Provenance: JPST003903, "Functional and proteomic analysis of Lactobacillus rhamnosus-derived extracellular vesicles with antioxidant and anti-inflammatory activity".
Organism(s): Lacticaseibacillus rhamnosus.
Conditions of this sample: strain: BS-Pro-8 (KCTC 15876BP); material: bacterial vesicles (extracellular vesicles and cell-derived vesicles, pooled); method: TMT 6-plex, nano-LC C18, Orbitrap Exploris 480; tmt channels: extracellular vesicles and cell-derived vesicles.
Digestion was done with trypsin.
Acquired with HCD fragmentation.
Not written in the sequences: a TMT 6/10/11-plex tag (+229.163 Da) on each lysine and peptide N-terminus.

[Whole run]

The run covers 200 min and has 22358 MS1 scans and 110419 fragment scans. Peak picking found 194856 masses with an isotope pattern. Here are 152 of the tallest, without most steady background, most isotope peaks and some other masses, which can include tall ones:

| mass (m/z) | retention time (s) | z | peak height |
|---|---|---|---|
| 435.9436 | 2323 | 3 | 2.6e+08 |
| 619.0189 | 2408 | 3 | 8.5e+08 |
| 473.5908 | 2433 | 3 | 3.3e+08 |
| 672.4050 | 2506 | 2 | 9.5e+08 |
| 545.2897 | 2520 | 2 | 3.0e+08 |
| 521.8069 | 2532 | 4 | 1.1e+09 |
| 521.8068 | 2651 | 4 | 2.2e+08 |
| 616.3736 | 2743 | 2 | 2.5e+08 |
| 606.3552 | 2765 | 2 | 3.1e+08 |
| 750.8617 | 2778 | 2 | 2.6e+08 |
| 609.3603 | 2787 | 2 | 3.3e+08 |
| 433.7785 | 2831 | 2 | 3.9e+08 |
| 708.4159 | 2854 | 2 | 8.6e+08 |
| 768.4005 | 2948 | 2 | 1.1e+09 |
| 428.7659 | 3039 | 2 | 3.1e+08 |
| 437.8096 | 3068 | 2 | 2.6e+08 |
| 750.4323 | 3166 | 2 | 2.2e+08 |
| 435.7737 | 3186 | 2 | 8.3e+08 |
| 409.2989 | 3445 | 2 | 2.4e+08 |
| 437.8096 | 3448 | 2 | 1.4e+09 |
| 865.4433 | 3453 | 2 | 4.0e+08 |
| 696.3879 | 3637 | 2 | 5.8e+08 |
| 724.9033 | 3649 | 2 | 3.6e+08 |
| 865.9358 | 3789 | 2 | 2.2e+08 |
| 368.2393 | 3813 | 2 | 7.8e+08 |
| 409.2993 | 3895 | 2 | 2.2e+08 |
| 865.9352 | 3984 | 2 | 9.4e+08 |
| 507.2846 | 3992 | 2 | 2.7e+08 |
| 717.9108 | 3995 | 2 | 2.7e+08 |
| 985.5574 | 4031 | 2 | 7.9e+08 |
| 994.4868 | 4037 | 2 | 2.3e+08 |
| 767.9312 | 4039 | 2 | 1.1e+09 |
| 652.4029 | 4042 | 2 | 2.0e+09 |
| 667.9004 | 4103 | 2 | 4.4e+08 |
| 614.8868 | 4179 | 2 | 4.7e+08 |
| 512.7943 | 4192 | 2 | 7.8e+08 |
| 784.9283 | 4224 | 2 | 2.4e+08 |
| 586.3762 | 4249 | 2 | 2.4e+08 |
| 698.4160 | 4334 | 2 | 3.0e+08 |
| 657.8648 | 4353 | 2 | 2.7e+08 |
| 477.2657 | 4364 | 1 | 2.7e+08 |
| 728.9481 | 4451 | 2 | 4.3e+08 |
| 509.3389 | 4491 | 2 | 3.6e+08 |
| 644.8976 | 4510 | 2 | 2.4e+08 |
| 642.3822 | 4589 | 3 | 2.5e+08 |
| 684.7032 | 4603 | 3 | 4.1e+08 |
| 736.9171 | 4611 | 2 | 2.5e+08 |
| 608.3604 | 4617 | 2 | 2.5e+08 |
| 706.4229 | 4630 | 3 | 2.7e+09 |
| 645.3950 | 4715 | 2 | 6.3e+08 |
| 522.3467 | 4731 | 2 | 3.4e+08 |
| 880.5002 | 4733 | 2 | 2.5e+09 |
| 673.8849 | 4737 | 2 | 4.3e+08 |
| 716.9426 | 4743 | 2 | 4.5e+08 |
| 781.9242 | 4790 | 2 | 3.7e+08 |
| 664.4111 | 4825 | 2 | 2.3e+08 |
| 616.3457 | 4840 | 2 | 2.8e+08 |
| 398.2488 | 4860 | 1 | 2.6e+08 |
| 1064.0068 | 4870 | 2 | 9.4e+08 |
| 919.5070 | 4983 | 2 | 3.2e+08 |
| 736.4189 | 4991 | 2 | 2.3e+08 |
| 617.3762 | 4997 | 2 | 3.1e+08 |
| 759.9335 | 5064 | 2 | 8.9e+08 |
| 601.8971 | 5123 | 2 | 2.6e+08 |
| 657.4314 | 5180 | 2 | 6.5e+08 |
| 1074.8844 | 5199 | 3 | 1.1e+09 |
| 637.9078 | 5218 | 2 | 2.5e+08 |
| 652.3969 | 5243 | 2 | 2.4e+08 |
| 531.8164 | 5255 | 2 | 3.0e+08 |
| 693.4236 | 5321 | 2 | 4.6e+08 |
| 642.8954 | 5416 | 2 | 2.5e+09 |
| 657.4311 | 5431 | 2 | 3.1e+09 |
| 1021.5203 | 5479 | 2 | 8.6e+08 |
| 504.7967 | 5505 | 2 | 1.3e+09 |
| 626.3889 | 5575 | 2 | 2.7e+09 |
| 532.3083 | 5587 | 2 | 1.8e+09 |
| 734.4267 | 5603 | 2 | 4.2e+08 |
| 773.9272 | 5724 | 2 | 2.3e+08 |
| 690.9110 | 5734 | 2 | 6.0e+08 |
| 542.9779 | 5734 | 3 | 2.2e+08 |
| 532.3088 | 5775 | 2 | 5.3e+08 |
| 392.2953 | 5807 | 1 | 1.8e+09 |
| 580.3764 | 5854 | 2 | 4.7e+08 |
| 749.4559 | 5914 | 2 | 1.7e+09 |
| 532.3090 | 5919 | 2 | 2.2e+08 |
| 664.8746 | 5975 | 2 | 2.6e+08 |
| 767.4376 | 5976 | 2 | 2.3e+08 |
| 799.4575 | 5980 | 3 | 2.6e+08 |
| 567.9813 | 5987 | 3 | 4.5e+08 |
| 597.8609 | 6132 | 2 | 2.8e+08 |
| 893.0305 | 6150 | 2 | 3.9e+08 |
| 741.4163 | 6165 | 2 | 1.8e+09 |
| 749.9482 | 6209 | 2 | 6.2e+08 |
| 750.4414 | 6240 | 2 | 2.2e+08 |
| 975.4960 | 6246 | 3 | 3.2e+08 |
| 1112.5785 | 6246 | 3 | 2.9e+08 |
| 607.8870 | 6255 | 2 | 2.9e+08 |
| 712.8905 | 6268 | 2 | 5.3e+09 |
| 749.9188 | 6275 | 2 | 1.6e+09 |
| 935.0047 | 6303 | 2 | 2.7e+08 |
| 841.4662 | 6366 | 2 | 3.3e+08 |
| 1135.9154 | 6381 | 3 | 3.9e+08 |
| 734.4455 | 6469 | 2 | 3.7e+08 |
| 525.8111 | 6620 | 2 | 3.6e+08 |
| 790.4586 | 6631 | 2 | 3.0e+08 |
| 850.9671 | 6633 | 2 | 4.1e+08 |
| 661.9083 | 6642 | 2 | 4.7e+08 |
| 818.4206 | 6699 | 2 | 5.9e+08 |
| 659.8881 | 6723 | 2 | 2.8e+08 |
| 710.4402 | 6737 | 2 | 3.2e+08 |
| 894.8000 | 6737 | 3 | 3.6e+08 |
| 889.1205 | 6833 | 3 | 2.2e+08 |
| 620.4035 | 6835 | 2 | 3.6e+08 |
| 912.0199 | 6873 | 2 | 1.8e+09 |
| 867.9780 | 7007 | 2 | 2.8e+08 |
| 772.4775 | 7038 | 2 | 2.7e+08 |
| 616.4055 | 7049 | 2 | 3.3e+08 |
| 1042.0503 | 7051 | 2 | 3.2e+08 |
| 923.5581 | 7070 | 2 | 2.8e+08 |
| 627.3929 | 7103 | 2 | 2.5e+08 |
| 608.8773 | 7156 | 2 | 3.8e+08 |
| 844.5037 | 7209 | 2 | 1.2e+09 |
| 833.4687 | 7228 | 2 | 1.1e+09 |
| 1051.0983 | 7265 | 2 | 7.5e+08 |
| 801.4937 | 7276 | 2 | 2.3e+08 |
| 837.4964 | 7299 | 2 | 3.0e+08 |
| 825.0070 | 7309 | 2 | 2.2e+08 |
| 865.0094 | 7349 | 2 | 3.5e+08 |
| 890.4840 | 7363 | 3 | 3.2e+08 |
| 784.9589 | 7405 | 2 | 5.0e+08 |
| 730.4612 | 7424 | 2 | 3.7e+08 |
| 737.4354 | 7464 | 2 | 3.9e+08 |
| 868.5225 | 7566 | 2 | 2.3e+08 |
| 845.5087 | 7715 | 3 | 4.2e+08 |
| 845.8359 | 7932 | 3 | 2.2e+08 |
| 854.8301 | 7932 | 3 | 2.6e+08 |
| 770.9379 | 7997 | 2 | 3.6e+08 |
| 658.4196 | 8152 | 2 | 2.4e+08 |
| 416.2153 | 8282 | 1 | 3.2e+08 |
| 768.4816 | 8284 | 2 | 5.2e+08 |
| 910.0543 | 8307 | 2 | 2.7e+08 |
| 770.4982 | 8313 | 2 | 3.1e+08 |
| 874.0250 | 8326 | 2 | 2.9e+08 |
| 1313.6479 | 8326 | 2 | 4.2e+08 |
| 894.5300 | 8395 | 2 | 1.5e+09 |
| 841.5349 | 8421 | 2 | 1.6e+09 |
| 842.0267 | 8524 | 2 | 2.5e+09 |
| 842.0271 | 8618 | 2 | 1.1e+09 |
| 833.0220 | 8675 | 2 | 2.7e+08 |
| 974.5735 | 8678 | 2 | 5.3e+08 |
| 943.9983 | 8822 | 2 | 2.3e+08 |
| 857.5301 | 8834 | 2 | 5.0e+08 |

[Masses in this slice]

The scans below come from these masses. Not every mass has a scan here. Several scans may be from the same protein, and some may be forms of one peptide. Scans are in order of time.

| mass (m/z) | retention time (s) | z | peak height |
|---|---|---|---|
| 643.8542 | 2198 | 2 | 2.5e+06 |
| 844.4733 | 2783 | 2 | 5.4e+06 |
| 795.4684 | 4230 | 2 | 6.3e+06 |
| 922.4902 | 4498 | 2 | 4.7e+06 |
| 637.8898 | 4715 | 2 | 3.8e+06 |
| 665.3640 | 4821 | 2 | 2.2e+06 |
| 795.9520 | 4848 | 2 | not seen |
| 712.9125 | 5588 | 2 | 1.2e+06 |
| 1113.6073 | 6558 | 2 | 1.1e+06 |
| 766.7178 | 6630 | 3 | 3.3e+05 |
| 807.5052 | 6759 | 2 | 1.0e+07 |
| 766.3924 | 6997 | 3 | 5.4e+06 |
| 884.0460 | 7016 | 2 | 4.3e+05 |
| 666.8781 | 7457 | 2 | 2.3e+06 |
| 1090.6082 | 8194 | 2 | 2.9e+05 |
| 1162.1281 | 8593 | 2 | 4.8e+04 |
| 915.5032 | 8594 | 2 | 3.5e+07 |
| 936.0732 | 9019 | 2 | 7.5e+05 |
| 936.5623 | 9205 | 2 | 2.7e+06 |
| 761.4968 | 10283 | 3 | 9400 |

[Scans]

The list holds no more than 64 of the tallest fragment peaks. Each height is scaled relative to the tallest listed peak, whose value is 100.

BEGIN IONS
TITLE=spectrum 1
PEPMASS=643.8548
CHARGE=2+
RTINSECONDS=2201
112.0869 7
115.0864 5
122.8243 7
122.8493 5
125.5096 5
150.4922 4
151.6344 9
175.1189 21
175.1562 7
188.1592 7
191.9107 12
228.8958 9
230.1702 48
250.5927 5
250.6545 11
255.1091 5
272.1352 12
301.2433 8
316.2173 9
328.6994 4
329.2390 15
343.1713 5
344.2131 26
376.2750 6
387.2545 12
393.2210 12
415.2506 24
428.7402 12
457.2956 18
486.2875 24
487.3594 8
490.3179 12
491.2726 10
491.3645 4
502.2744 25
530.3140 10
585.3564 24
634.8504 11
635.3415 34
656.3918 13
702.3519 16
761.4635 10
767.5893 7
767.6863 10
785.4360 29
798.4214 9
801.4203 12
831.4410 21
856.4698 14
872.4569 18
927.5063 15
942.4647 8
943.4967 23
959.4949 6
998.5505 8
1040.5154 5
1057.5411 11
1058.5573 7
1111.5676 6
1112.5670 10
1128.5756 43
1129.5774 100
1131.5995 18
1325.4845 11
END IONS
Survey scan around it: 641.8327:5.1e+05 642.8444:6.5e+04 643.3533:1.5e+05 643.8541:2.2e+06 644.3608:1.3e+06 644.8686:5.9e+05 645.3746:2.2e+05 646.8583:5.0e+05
Likeliest peptide: NAAVAEAAANR (99%)
Source protein: Flotillin family protein (E6L36_03950, A0AB74IAJ9)
Annotated peaks: 230.1702 tag ion, 635.3415 p-NH3++, 785.4360 b6, 344.2131 b1, 502.2744 y5, 415.2506 b2, 486.2875 b3, 585.3564 b4, 943.4967 y10, 175.1189 y1, 872.4569 y9, 702.3519 y7, 927.5063 b8, 856.4698 b7, 656.3918 b5, 387.2545 a2, 801.4203 y8, 272.1352 y2-NH3, 634.8504 p-H2O++, 316.2173 a1, 998.5505 b9, 112.0869 R-NH3 immonium, 343.1713 y3-NH3

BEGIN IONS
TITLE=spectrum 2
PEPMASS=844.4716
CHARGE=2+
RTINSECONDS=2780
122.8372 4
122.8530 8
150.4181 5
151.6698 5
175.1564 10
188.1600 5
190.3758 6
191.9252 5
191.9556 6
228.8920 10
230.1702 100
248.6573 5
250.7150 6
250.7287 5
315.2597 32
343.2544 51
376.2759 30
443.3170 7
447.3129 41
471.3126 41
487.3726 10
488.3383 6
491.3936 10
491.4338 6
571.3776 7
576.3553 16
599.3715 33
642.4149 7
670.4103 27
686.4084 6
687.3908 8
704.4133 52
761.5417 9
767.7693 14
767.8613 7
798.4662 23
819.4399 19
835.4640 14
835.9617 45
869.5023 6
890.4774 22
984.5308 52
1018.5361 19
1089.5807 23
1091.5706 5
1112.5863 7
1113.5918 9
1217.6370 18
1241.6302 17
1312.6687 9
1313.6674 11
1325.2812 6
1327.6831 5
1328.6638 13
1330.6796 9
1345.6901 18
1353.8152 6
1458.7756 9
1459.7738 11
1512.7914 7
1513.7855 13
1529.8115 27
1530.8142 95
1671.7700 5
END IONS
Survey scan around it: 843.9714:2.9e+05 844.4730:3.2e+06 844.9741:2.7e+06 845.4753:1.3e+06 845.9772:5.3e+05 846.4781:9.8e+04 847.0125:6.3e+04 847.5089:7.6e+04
Likeliest peptide: IQQAQADQEAK (99%)
Source protein: Flotillin family protein (E6L36_03950, A0AB74IAJ9)
Annotated peaks: 230.1702 tag ion, 984.5308 b7, 704.4133 y4, 343.2544 b1, 835.9617 p-NH3++, 471.3126 b2, 447.3129 y2, 599.3715 b3, 315.2597 a1, 376.2759 y1, 670.4103 b4, 1089.5807 y8, 798.4662 b5, 890.4774 y6, 819.4399 y5, 1018.5361 y7, 1345.6901 y10, 1217.6370 y9, 1241.6302 b9, 576.3553 y3, 835.4640 p-H2O++, 1328.6638 y10-NH3, 1313.6674 b10 isotope, 1312.6687 b10, 1113.5918 b8 isotope, 687.3908 y4-NH3, 642.4149 a4, 571.3776 a3, 443.3170 a2, 1112.5863 b8, 869.5023 b6, 686.4084 y4-H2O, 1327.6831 y10-H2O

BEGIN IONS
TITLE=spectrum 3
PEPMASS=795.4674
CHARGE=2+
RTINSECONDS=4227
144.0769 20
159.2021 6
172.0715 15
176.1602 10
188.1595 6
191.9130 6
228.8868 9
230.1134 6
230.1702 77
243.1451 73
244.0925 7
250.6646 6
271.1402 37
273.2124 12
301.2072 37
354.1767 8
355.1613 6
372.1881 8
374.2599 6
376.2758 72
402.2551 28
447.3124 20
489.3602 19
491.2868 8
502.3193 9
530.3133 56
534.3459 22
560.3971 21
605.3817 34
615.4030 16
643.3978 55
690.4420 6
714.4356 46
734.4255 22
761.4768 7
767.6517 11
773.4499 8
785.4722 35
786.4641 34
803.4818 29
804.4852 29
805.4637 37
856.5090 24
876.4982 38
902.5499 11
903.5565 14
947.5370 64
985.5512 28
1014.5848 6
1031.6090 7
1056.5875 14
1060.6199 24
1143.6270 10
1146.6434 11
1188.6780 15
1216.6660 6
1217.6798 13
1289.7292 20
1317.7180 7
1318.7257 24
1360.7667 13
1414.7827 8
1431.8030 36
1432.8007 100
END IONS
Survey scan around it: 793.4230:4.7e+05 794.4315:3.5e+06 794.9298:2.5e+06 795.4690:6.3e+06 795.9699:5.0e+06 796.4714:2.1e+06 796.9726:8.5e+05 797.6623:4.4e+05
Likeliest peptide: ATQIAAAEASAK (99%)
Source protein: Flotillin family protein (E6L36_03950, A0AB74IAJ9)
Annotated peaks: 230.1702 tag ion, 376.2758 y1, 947.5370 y8, 530.3133 b3, 643.3978 b4, 714.4356 b5, 876.4982 y7, 805.4637 y6, 301.2072 b1, 785.4722 b6, 605.3817 y4, 786.4641 p-H2O++, 985.5512 b8, 402.2551 b2, 1060.6199 y9, 856.5090 b7, 734.4255 y5, 534.3459 y3, 447.3124 y2, 1289.7292 y11, 615.4030 a4, 1188.6780 y10, 1056.5875 b9, 273.2124 a1, 1143.6270 b10, 502.3193 a3, 374.2599 a2, 230.1134 internal TQ

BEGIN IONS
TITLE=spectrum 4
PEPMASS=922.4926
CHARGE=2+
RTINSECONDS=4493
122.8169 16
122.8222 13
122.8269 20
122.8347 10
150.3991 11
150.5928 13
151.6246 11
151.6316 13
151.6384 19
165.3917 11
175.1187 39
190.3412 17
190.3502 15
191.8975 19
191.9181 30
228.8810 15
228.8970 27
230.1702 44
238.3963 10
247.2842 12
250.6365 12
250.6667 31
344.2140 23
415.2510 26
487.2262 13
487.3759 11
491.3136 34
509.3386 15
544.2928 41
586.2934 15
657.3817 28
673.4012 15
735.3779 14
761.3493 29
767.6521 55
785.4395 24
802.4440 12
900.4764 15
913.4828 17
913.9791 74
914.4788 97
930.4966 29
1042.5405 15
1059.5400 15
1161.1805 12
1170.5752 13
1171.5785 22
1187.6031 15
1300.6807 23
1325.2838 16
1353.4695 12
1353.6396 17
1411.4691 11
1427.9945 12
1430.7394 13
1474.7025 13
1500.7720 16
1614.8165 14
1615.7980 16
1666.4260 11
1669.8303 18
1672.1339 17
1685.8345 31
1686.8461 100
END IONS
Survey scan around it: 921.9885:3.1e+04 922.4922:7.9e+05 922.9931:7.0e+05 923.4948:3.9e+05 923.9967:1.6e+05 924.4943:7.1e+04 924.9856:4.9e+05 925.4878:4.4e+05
Likeliest peptide: NAELQEQELNATVR (99%)
Source protein: Flotillin family protein (E6L36_03950, A0AB74IAJ9)
Annotated peaks: 914.4788 b6, 913.9791 p-NH3++, 230.1702 tag ion, 544.2928 b3, 175.1187 y1, 930.4966 y8, 657.3817 b4, 415.2510 b2, 785.4395 b5, 344.2140 b1, 1300.6807 y11, 1171.5785 b8, 913.4828 p-H2O++, 1500.7720 y13, 1059.5400 y9, 1187.6031 y10, 1042.5405 b7, 673.4012 y6, 1170.5752 y10-NH3, 802.4440 y7

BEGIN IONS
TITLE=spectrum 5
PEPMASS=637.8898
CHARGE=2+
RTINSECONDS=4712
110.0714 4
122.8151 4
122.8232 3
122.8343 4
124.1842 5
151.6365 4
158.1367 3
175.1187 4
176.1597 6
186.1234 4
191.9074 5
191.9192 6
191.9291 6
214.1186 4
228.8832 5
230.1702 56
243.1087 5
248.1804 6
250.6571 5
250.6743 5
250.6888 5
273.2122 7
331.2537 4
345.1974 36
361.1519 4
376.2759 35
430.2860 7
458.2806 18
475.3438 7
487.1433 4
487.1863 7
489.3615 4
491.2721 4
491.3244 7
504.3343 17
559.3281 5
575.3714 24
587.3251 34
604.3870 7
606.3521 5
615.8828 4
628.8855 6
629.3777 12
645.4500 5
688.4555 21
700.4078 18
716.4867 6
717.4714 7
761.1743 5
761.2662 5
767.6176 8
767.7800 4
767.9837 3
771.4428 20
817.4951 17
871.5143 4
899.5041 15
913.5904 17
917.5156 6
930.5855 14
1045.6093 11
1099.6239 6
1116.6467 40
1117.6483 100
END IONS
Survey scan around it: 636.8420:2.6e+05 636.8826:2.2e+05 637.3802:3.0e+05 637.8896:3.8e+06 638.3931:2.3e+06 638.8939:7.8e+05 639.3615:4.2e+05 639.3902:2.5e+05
Likeliest peptide: DIELAQK (99%)
Source protein: Flotillin family protein (E6L36_03950, A0AB74IAJ9)
Annotated peaks: 230.1702 tag ion, 345.1974 b1, 376.2759 y1, 587.3251 b3, 575.3714 y3, 688.4555 y4, 771.4428 b5, 458.2806 b2, 700.4078 b4, 817.4951 y5, 504.3343 y2, 899.5041 b6, 930.5855 y6, 629.3777 p-NH3++, 430.2860 a2, 628.8855 p-H2O++, 559.3281 a3, 871.5143 a6

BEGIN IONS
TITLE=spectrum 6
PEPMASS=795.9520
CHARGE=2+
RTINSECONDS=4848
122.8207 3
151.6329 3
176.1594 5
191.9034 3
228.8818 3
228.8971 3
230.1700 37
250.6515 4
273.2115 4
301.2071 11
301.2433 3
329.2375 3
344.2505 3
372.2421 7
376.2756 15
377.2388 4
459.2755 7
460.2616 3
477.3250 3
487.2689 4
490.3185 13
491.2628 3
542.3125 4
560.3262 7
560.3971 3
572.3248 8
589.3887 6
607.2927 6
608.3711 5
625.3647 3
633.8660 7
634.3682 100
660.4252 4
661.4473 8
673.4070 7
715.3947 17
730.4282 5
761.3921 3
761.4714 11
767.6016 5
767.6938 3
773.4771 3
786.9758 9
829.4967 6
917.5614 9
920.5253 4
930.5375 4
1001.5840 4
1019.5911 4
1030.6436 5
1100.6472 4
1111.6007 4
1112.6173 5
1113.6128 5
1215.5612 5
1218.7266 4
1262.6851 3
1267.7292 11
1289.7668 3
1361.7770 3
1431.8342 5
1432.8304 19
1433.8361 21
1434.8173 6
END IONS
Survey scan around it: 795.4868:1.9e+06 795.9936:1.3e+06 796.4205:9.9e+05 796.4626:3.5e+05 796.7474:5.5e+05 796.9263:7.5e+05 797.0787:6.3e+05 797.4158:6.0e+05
Likeliest peptide: VQDVASSDLAK (90%)
Source protein: Flotillin family protein (E6L36_03950, A0AB74IAJ9)
Annotated peaks: 230.1700 tag ion, 376.2756 y1, 572.3248 b3, 1001.5840 y8-H2O, 920.5253 y7, 1019.5911 y8, 329.2375 b1, 1262.6851 y10, 301.2433 a1, 560.3971 y3
Another precursor seems to contribute: AASTLGVTAVNK, charge 2, m/z 795.49; its peaks: 372.2421 b2, 459.2755 b3, 490.3185 y2, 560.3262 b4, 589.3887 y3, 660.4252 y4, 673.4070 b5, 730.4282 b6, 761.4714 y5, 829.4967 b7, 917.5614 y7, 1030.6436 y8, 1100.6472 b10, 1218.7266 y10, 1289.7668 y11

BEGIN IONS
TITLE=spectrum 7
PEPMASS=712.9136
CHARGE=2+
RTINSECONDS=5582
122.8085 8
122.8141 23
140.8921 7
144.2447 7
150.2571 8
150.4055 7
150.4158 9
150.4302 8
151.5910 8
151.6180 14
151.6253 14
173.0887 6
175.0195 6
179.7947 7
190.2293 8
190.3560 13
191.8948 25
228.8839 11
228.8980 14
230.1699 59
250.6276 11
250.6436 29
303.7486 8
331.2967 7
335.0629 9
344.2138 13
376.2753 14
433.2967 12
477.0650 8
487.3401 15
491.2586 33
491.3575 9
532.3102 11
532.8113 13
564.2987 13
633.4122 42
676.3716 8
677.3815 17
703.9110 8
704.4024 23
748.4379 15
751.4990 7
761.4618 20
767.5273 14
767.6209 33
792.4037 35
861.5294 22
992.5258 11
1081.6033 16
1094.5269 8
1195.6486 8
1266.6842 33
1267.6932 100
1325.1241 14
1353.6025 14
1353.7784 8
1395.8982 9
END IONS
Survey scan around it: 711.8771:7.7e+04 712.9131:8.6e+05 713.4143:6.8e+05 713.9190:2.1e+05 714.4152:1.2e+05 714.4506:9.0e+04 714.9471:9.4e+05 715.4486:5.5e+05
Likeliest peptide: NGYLDSLGK (99%)
Source protein: Flotillin family protein (E6L36_03950, A0AB74IAJ9)
Annotated peaks: 230.1699 tag ion, 633.4122 y4, 792.4037 b5, 704.4024 p-NH3++, 861.5294 y6, 677.3815 b4, 1081.6033 y8, 748.4379 y5, 376.2753 y1, 344.2138 b1, 564.2987 b3, 433.2967 y2, 992.5258 b7, 703.9110 p-H2O++

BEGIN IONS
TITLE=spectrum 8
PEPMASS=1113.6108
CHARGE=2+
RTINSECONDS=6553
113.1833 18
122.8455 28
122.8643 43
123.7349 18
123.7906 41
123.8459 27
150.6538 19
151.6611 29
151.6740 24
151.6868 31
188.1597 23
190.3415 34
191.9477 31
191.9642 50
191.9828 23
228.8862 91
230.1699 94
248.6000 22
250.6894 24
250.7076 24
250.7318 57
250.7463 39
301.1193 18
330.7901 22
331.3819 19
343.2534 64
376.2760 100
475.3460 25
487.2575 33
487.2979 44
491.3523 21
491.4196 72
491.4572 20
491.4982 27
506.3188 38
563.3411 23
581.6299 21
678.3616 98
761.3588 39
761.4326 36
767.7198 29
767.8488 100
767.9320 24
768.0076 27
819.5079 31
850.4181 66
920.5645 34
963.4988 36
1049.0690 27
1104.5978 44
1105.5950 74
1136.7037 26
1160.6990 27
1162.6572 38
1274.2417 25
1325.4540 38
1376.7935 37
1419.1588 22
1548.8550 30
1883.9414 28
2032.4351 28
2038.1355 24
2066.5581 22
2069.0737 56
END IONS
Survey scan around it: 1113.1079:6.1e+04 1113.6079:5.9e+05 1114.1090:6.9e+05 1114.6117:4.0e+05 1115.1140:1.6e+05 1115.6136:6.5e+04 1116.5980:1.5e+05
Likeliest peptide: LYGDGDLTNQTSGSLVK (99%)
Source protein: Flotillin family protein (E6L36_03950, A0AB74IAJ9)
Annotated peaks: 376.2760 y1, 678.3616 b4, 230.1699 tag ion, 850.4181 b6, 343.2534 b1, 1104.5978 p-H2O++, 506.3188 b2, 1162.6572 y9, 1376.7935 y11, 963.4988 b7, 920.5645 y7, 819.5079 y6, 1548.8550 y13, 1883.9414 y16, 475.3460 y2, 563.3411 b3

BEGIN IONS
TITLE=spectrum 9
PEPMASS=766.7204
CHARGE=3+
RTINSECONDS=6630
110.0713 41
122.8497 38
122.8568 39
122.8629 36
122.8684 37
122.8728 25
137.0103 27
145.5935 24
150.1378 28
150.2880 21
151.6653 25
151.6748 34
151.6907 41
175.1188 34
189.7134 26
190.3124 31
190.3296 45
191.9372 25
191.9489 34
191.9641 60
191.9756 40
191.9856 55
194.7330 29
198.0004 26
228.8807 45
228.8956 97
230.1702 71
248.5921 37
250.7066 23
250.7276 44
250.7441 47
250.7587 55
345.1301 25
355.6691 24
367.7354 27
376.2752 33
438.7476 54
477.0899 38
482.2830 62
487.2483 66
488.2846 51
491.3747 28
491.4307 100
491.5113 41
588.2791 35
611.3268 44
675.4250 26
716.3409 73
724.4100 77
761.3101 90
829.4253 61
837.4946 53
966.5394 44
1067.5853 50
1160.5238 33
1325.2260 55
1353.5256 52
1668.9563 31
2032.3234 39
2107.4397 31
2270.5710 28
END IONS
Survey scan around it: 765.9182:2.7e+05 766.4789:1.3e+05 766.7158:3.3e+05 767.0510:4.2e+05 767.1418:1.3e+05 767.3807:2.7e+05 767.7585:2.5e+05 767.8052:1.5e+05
Likeliest peptide: NDEQIN(+0.98)SEATEILEGHLR (85%)
Source protein: Flotillin family protein (E6L36_03950, A0AB74IAJ9)
Annotated peaks: 724.4100 y6, 716.3409 b4, 230.1702 tag ion, 482.2830 y4, 829.4253 b5, 837.4946 y7, 1067.5853 y9, 966.5394 y8, 611.3268 y5, 110.0713 H immonium, 588.2791 b3, 175.1188 y1, 1160.5238 b8

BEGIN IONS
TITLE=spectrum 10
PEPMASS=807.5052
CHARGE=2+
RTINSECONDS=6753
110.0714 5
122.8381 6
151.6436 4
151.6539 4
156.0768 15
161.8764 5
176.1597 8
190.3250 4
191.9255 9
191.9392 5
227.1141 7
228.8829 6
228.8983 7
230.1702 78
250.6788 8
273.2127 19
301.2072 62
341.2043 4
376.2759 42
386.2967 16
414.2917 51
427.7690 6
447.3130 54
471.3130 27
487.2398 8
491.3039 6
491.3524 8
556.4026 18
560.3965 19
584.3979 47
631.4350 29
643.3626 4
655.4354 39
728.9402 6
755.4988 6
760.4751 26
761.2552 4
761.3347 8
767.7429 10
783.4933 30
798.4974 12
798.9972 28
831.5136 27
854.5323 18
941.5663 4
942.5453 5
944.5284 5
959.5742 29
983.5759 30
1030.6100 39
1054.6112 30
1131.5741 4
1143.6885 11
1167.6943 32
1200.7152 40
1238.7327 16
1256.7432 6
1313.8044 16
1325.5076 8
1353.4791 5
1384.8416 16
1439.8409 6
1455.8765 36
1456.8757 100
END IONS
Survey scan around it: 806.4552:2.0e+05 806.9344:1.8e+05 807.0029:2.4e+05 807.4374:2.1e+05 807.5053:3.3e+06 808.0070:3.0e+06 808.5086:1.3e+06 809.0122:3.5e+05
Likeliest peptide: AIGLAQAEAIAK (99%)
Source protein: Flotillin family protein (E6L36_03950, A0AB74IAJ9)
Annotated peaks: 230.1702 tag ion, 301.2072 b1, 447.3130 y2, 414.2917 b2, 584.3979 b4, 376.2759 y1, 1200.7152 y10, 655.4354 b5, 1030.6100 y8, 1167.6943 b10, 783.4933 b6, 1054.6112 b9, 983.5759 b8, 959.5742 y7, 631.4350 y4, 798.9972 p-NH3++, 471.3130 b3, 831.5136 y6, 760.4751 y5, 560.3965 y3, 273.2127 a1, 854.5323 b7, 556.4026 a4, 386.2967 a2, 1238.7327 b11, 1313.8044 y11, 798.4974 p-H2O++, 1143.6885 y9, 755.4988 a6, 942.5453 y7-NH3, 941.5663 y7-H2O

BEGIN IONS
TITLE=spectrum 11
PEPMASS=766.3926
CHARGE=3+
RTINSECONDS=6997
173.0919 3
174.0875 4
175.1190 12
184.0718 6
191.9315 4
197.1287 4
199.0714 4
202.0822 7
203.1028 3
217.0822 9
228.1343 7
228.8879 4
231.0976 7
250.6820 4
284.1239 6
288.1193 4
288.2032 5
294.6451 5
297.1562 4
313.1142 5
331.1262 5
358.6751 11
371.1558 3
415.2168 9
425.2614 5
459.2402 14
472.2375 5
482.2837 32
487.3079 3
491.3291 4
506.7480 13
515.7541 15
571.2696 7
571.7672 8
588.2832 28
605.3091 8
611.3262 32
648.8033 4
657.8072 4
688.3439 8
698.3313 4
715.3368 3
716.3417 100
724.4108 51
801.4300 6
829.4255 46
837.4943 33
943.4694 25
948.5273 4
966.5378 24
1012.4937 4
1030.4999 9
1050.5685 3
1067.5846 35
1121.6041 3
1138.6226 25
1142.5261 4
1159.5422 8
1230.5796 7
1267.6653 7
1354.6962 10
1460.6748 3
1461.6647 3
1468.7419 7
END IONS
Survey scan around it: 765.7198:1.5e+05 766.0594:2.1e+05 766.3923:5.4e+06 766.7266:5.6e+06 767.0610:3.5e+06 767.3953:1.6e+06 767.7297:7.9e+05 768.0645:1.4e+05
Relative to scan 9, the neutral mass is about 0.98 Da lighter. The peaks in common include that scan's b5, y1, y4, y5, y6, y7, y8 and y9. Shifted by that mass: scan 9's b8 to 1159.5422.
Likeliest peptide: NDEQINSEATEILEGHLR (99%)
Source protein: Flotillin family protein (E6L36_03950, A0AB74IAJ9)
Annotated peaks: 716.3417 b4, 724.4108 y6, 829.4255 b5, 1067.5846 y9, 837.4943 y7, 611.3262 y5, 482.2837 y4, 588.2832 b3, 1138.6226 y10, 943.4694 b6, 966.5378 y8, 459.2402 b2, 175.1190 y1, 1354.6962 y12, 415.2168 internal ATEI, 217.0822 internal SE, 1030.4999 b7, 1159.5422 b8, 688.3439 a4, 1267.6653 y11, 231.0976 internal TE, 1230.5796 b9, 202.0822 internal NS, 228.1343 internal IN, 1468.7419 y13, 184.0718 internal NS-H2O, 801.4300 a5, 331.1262 internal NSE, 313.1142 internal NSE-H2O, 288.2032 y2, 425.2614 y3, 199.0714 internal SE-H2O, 1142.5261 b8-NH3, 1012.4937 b7-H2O, 948.5273 y8-H2O, 698.3313 b4-H2O, 288.1193 internal SEA, 174.0875 internal NS-CO, 203.1028 internal TE-CO, 1121.6041 y10-NH3, 173.0919 internal AT, 1460.6748 b11

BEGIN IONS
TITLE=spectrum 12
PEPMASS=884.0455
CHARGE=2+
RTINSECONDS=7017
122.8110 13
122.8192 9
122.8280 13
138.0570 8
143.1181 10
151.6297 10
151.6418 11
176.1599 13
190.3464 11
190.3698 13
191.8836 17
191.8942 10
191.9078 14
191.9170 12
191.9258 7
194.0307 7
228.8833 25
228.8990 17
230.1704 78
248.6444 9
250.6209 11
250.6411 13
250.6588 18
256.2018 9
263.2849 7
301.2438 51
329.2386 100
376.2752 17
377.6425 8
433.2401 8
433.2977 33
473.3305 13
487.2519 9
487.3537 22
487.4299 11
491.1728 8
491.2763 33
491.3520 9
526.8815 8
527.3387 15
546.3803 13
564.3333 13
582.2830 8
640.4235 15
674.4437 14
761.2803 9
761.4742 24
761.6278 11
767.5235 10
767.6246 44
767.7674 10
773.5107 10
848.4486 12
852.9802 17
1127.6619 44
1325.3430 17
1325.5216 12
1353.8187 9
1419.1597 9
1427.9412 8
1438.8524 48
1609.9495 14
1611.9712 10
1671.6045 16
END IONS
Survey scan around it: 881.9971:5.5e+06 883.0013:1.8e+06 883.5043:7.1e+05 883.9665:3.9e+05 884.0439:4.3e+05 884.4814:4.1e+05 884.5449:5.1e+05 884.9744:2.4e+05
Likeliest peptide: VPTLPEQVQIGK (99%)
Source protein: Restriction endonuclease subunit S (HWN39_14650, A0A7Y7QIV3)
Annotated peaks: 329.2386 b1, 230.1704 tag ion, 301.2438 a1, 1438.8524 y11, 1127.6619 y8, 433.2977 y2, 376.2752 y1, 640.4235 b4, 527.3387 b3, 674.4437 y4, 564.3333 y8++, 546.3803 y3, 773.5107 y5

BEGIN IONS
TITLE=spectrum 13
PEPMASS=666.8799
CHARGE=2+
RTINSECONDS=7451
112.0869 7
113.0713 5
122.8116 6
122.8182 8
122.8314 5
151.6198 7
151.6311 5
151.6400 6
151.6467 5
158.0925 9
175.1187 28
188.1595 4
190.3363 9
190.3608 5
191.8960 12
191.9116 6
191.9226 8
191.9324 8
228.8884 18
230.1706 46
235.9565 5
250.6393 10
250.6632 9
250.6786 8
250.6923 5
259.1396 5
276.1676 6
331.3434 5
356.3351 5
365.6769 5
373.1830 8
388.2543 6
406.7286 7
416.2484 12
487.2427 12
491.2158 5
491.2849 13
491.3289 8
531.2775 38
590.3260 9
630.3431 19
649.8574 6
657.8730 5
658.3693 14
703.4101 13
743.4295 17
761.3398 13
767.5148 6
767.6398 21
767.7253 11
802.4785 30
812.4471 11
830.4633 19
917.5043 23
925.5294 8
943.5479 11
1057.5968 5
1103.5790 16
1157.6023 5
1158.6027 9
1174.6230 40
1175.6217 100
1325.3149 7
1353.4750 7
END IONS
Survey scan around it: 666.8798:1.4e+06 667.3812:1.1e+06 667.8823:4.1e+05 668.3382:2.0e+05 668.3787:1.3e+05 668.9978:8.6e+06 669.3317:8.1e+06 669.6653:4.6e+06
Likeliest peptide: WDVLSLNTR (99%)
Source protein: Flotillin family protein (E6L36_03950, A0AB74IAJ9)
Annotated peaks: 230.1706 tag ion, 531.2775 b2, 802.4785 y7, 175.1187 y1, 917.5043 y8, 630.3431 b3, 830.4633 b5, 743.4295 b4, 658.3693 p-NH3++, 703.4101 y6, 416.2484 b1, 812.4471 b5-H2O, 943.5479 b6, 590.3260 y5, 158.0925 y1-NH3, 925.5294 b6-H2O, 373.1830 y3-NH3, 112.0869 R-NH3 immonium, 276.1676 y2, 388.2543 a1, 1057.5968 b7, 259.1396 y2-NH3, 657.8730 p-H2O++

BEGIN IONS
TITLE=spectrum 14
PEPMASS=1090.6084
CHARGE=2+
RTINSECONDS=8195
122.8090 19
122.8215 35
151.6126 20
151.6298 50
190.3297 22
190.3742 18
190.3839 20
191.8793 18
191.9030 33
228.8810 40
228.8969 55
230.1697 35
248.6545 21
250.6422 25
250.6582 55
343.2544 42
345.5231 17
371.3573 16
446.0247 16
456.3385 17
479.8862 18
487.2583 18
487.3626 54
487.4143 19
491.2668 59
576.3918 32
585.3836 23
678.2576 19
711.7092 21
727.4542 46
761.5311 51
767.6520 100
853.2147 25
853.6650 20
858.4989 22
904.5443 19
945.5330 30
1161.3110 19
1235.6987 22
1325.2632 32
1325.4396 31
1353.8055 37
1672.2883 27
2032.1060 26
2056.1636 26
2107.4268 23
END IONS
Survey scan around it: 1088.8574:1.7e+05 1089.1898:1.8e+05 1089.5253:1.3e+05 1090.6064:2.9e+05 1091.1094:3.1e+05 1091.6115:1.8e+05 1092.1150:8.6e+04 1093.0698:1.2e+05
Likeliest peptide: IIEAAMSPYANVDSIK (99%)
Source protein: Flotillin family protein (E6L36_03950, A0AB74IAJ9)
Annotated peaks: 727.4542 b5, 343.2544 b1, 230.1697 tag ion, 576.3918 y3, 945.5330 b7, 585.3836 b3, 858.4989 b6, 1235.6987 y9, 904.5443 y6, 456.3385 b2

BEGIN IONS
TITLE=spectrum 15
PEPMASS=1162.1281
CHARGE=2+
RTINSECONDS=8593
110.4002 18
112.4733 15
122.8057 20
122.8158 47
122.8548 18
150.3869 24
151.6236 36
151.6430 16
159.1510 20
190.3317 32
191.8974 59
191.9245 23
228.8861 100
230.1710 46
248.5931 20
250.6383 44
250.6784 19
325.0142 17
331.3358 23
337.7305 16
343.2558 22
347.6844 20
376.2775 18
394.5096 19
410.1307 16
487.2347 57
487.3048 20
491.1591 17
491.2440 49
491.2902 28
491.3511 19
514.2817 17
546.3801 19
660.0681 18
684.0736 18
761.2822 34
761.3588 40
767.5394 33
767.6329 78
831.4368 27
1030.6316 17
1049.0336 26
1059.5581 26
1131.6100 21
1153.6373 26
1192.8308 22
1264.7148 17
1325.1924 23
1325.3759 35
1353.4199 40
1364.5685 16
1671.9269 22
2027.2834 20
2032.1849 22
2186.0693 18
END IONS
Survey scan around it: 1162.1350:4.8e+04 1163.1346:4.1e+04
Likeliest peptide: IGSSQEEVATAAEQFLGK (65%)
Source protein: Flotillin family protein (E6L36_03950, A0AB74IAJ9), if the peptide is right
Annotated peaks: 230.1710 tag ion, 831.4368 b6, 1059.5581 b8, 343.2558 b1, 487.3048 b3, 546.3801 y3, 376.2775 y1, 1264.7148 y10

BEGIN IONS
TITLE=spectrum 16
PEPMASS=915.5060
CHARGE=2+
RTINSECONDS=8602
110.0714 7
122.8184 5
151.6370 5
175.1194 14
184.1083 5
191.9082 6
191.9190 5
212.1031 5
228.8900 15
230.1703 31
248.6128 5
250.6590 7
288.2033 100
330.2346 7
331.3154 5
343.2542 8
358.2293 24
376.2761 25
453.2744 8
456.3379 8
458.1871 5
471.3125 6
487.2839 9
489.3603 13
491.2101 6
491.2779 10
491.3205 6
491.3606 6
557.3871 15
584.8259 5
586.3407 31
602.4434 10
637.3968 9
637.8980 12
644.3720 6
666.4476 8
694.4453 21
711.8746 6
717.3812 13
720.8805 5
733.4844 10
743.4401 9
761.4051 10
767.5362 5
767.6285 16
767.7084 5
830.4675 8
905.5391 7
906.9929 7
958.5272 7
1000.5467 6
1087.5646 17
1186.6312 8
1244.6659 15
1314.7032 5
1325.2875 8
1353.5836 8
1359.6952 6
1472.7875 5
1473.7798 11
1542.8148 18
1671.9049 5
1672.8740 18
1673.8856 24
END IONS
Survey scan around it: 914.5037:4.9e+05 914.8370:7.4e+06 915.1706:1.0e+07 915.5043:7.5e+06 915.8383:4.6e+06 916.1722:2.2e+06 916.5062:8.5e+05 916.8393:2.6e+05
Likeliest peptide: QLDMLQEVAGIDIR (99%)
Source protein: Flotillin family protein (E6L36_03950, A0AB74IAJ9)
Annotated peaks: 288.2033 y2, 586.3407 b3, 230.1703 tag ion, 358.2293 b1, 1542.8148 b12, 1087.5646 b7, 1244.6659 y11, 175.1194 y1, 717.3812 b4, 743.4401 y7, 1186.6312 b8, 830.4675 b5, 958.5272 b6, 330.2346 a1, 906.9929 p-NH3++, 644.3720 y6, 1000.5467 y9, 471.3125 b2, 1359.6952 y12, 1314.7032 b10, 1472.7875 y13

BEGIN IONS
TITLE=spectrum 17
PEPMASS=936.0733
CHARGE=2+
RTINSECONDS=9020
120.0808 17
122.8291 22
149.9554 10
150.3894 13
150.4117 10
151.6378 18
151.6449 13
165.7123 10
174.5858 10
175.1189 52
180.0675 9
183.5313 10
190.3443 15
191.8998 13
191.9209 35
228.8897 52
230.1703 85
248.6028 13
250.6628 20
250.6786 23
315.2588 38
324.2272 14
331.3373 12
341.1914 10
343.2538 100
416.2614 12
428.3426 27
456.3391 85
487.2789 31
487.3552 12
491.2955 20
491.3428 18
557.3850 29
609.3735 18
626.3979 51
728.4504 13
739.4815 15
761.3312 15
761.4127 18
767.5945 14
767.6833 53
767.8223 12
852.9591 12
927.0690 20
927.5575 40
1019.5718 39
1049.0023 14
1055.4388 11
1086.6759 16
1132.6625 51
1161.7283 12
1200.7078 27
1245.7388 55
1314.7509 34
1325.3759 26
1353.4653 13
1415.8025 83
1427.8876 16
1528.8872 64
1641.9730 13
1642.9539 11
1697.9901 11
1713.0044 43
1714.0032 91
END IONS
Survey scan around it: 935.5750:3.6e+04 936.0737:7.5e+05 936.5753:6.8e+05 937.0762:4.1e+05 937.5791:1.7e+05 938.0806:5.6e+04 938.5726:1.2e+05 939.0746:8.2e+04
Likeliest peptide: LITNGGSFILPILQR (99%)
Source protein: Flotillin family protein (E6L36_03950, A0AB74IAJ9)
Annotated peaks: 343.2538 b1, 230.1703 tag ion, 456.3391 b2, 1415.8025 y13, 1528.8872 y14, 1245.7388 b10, 175.1189 y1, 626.3979 y5, 1132.6625 b9, 927.5575 p-NH3++, 1019.5718 b8, 315.2588 a1, 1314.7509 y12, 557.3850 b3, 1200.7078 y11, 428.3426 a2, 927.0690 p-H2O++, 609.3735 y5-NH3, 120.0808 F immonium, 1086.6759 y9, 739.4815 y6, 324.2272 internal ILP, 728.4504 b5, 416.2614 y3

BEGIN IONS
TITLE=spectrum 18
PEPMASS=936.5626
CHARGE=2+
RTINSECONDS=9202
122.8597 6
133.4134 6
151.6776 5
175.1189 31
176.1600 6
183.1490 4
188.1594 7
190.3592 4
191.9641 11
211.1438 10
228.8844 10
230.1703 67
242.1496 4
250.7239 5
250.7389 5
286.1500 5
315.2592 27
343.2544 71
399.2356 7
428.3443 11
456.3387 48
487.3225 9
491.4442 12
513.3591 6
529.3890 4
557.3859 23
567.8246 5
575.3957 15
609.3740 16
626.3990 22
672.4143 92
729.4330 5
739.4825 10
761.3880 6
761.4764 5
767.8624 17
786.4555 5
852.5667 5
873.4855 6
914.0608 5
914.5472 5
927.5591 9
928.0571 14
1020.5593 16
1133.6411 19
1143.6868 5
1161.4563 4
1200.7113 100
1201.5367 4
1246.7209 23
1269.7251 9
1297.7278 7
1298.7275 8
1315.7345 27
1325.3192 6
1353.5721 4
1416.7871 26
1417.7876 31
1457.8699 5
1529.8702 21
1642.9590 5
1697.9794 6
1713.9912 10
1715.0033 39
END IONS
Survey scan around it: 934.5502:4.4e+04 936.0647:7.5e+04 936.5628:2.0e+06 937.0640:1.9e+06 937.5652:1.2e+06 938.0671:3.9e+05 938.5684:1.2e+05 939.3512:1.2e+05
Relative to scan 17, the neutral mass is about 0.98 Da heavier. Recurring here: that scan's b1, b2, b3, y1, y5, y6 and y11. Shifted by that mass: that scan's b5 to 729.4330, b8 to 1020.5593, b9 to 1133.6411, b10 to 1246.7209, y12 to 1315.7345.
Likeliest peptide: LITN(+0.98)GGSFILPILQR (99%)
Source protein: Flotillin family protein (E6L36_03950, A0AB74IAJ9)
Annotated peaks: 1200.7113 y11, 672.4143 b4, 343.2544 b1, 230.1703 tag ion, 456.3387 b2, 1417.7876 y13 isotope, 175.1189 y1, 1315.7345 y12, 315.2592 a1, 1416.7871 y13, 557.3859 b3, 1246.7209 b10, 626.3990 y5, 1529.8702 y14, 1133.6411 b9, 1020.5593 b8, 609.3740 y5-NH3, 928.0571 p-NH3++, 428.3443 a2, 739.4825 y6, 211.1438 internal LP, 927.5591 p-H2O++, 1298.7275 y12-H2O isotope, 1297.7278 y12-H2O, 399.2356 y3-NH3, 873.4855 b7, 1143.6868 y10, 852.5667 y7, 729.4330 b5, 786.4555 b6, 286.1500 y2-NH3, 242.1496 internal LQ, 529.3890 a3, 183.1490 internal LP-CO

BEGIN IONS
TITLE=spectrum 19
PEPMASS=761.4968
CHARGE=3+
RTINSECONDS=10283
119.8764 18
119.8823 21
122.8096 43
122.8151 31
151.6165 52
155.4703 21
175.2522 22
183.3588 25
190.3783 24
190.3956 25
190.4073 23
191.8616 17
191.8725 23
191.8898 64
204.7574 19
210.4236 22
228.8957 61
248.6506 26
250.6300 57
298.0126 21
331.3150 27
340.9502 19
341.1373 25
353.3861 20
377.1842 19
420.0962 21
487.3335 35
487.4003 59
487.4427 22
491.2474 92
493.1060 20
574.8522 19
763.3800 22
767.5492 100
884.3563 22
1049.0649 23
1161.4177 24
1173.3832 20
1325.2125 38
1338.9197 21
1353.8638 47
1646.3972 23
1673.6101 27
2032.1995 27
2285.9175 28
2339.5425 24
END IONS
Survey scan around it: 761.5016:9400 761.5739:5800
Likeliest peptide: no reliable match

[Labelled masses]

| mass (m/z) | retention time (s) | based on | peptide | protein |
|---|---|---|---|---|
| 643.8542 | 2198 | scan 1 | NAAVAEAAANR | Flotillin family protein (A0AB74IAJ9) |
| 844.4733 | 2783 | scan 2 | IQQAQADQEAK | Flotillin family protein (A0AB74IAJ9) |
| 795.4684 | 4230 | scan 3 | ATQIAAAEASAK | Flotillin family protein (A0AB74IAJ9) |
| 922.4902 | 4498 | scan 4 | NAELQEQELNATVR | Flotillin family protein (A0AB74IAJ9) |
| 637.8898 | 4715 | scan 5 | DIELAQK | Flotillin family protein (A0AB74IAJ9) |
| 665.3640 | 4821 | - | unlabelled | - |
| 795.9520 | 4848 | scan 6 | VQDVASSDLAK | Flotillin family protein (A0AB74IAJ9) |
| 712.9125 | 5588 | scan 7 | NGYLDSLGK | Flotillin family protein (A0AB74IAJ9) |
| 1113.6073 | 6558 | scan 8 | LYGDGDLTNQTSGSLVK | Flotillin family protein (A0AB74IAJ9) |
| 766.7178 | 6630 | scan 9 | NDEQIN(+0.98)SEATEILEGHLR | Flotillin family protein (A0AB74IAJ9) |
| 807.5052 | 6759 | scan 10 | AIGLAQAEAIAK | Flotillin family protein (A0AB74IAJ9) |
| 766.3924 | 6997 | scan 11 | NDEQINSEATEILEGHLR | Flotillin family protein (A0AB74IAJ9) |
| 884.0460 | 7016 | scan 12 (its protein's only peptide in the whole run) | VPTLPEQVQIGK | Restriction endonuclease subunit S (A0A7Y7QIV3) (rests on one peptide) |
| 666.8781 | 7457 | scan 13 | WDVLSLNTR | Flotillin family protein (A0AB74IAJ9) |
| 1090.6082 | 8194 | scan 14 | IIEAAMSPYANVDSIK | Flotillin family protein (A0AB74IAJ9) |
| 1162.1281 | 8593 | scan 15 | IGSSQEEVATAAEQFLGK (uncertain) | Flotillin family protein (A0AB74IAJ9), if the peptide is right |
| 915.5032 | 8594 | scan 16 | QLDMLQEVAGIDIR | Flotillin family protein (A0AB74IAJ9) |
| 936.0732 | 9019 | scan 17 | LITNGGSFILPILQR | Flotillin family protein (A0AB74IAJ9) |
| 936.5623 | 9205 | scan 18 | LITN(+0.98)GGSFILPILQR | Flotillin family protein (A0AB74IAJ9) |
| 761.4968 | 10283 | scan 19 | unlabelled | - |

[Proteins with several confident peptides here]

- Scans 1, 2, 3, 4, 5, 6, 7, 8, 9, 10, 11, 13, 14, 16, 17 and 18: 14 peptides of Flotillin family protein (E6L36_03950, A0AB74IAJ9). These scans cover residues 60-83, 128-145, 167-177, 194-202, 211-221, 225-235, 289-309, 328-339, 365-376 and 400-446 of its 510 residues. Scan 15 may belong here too.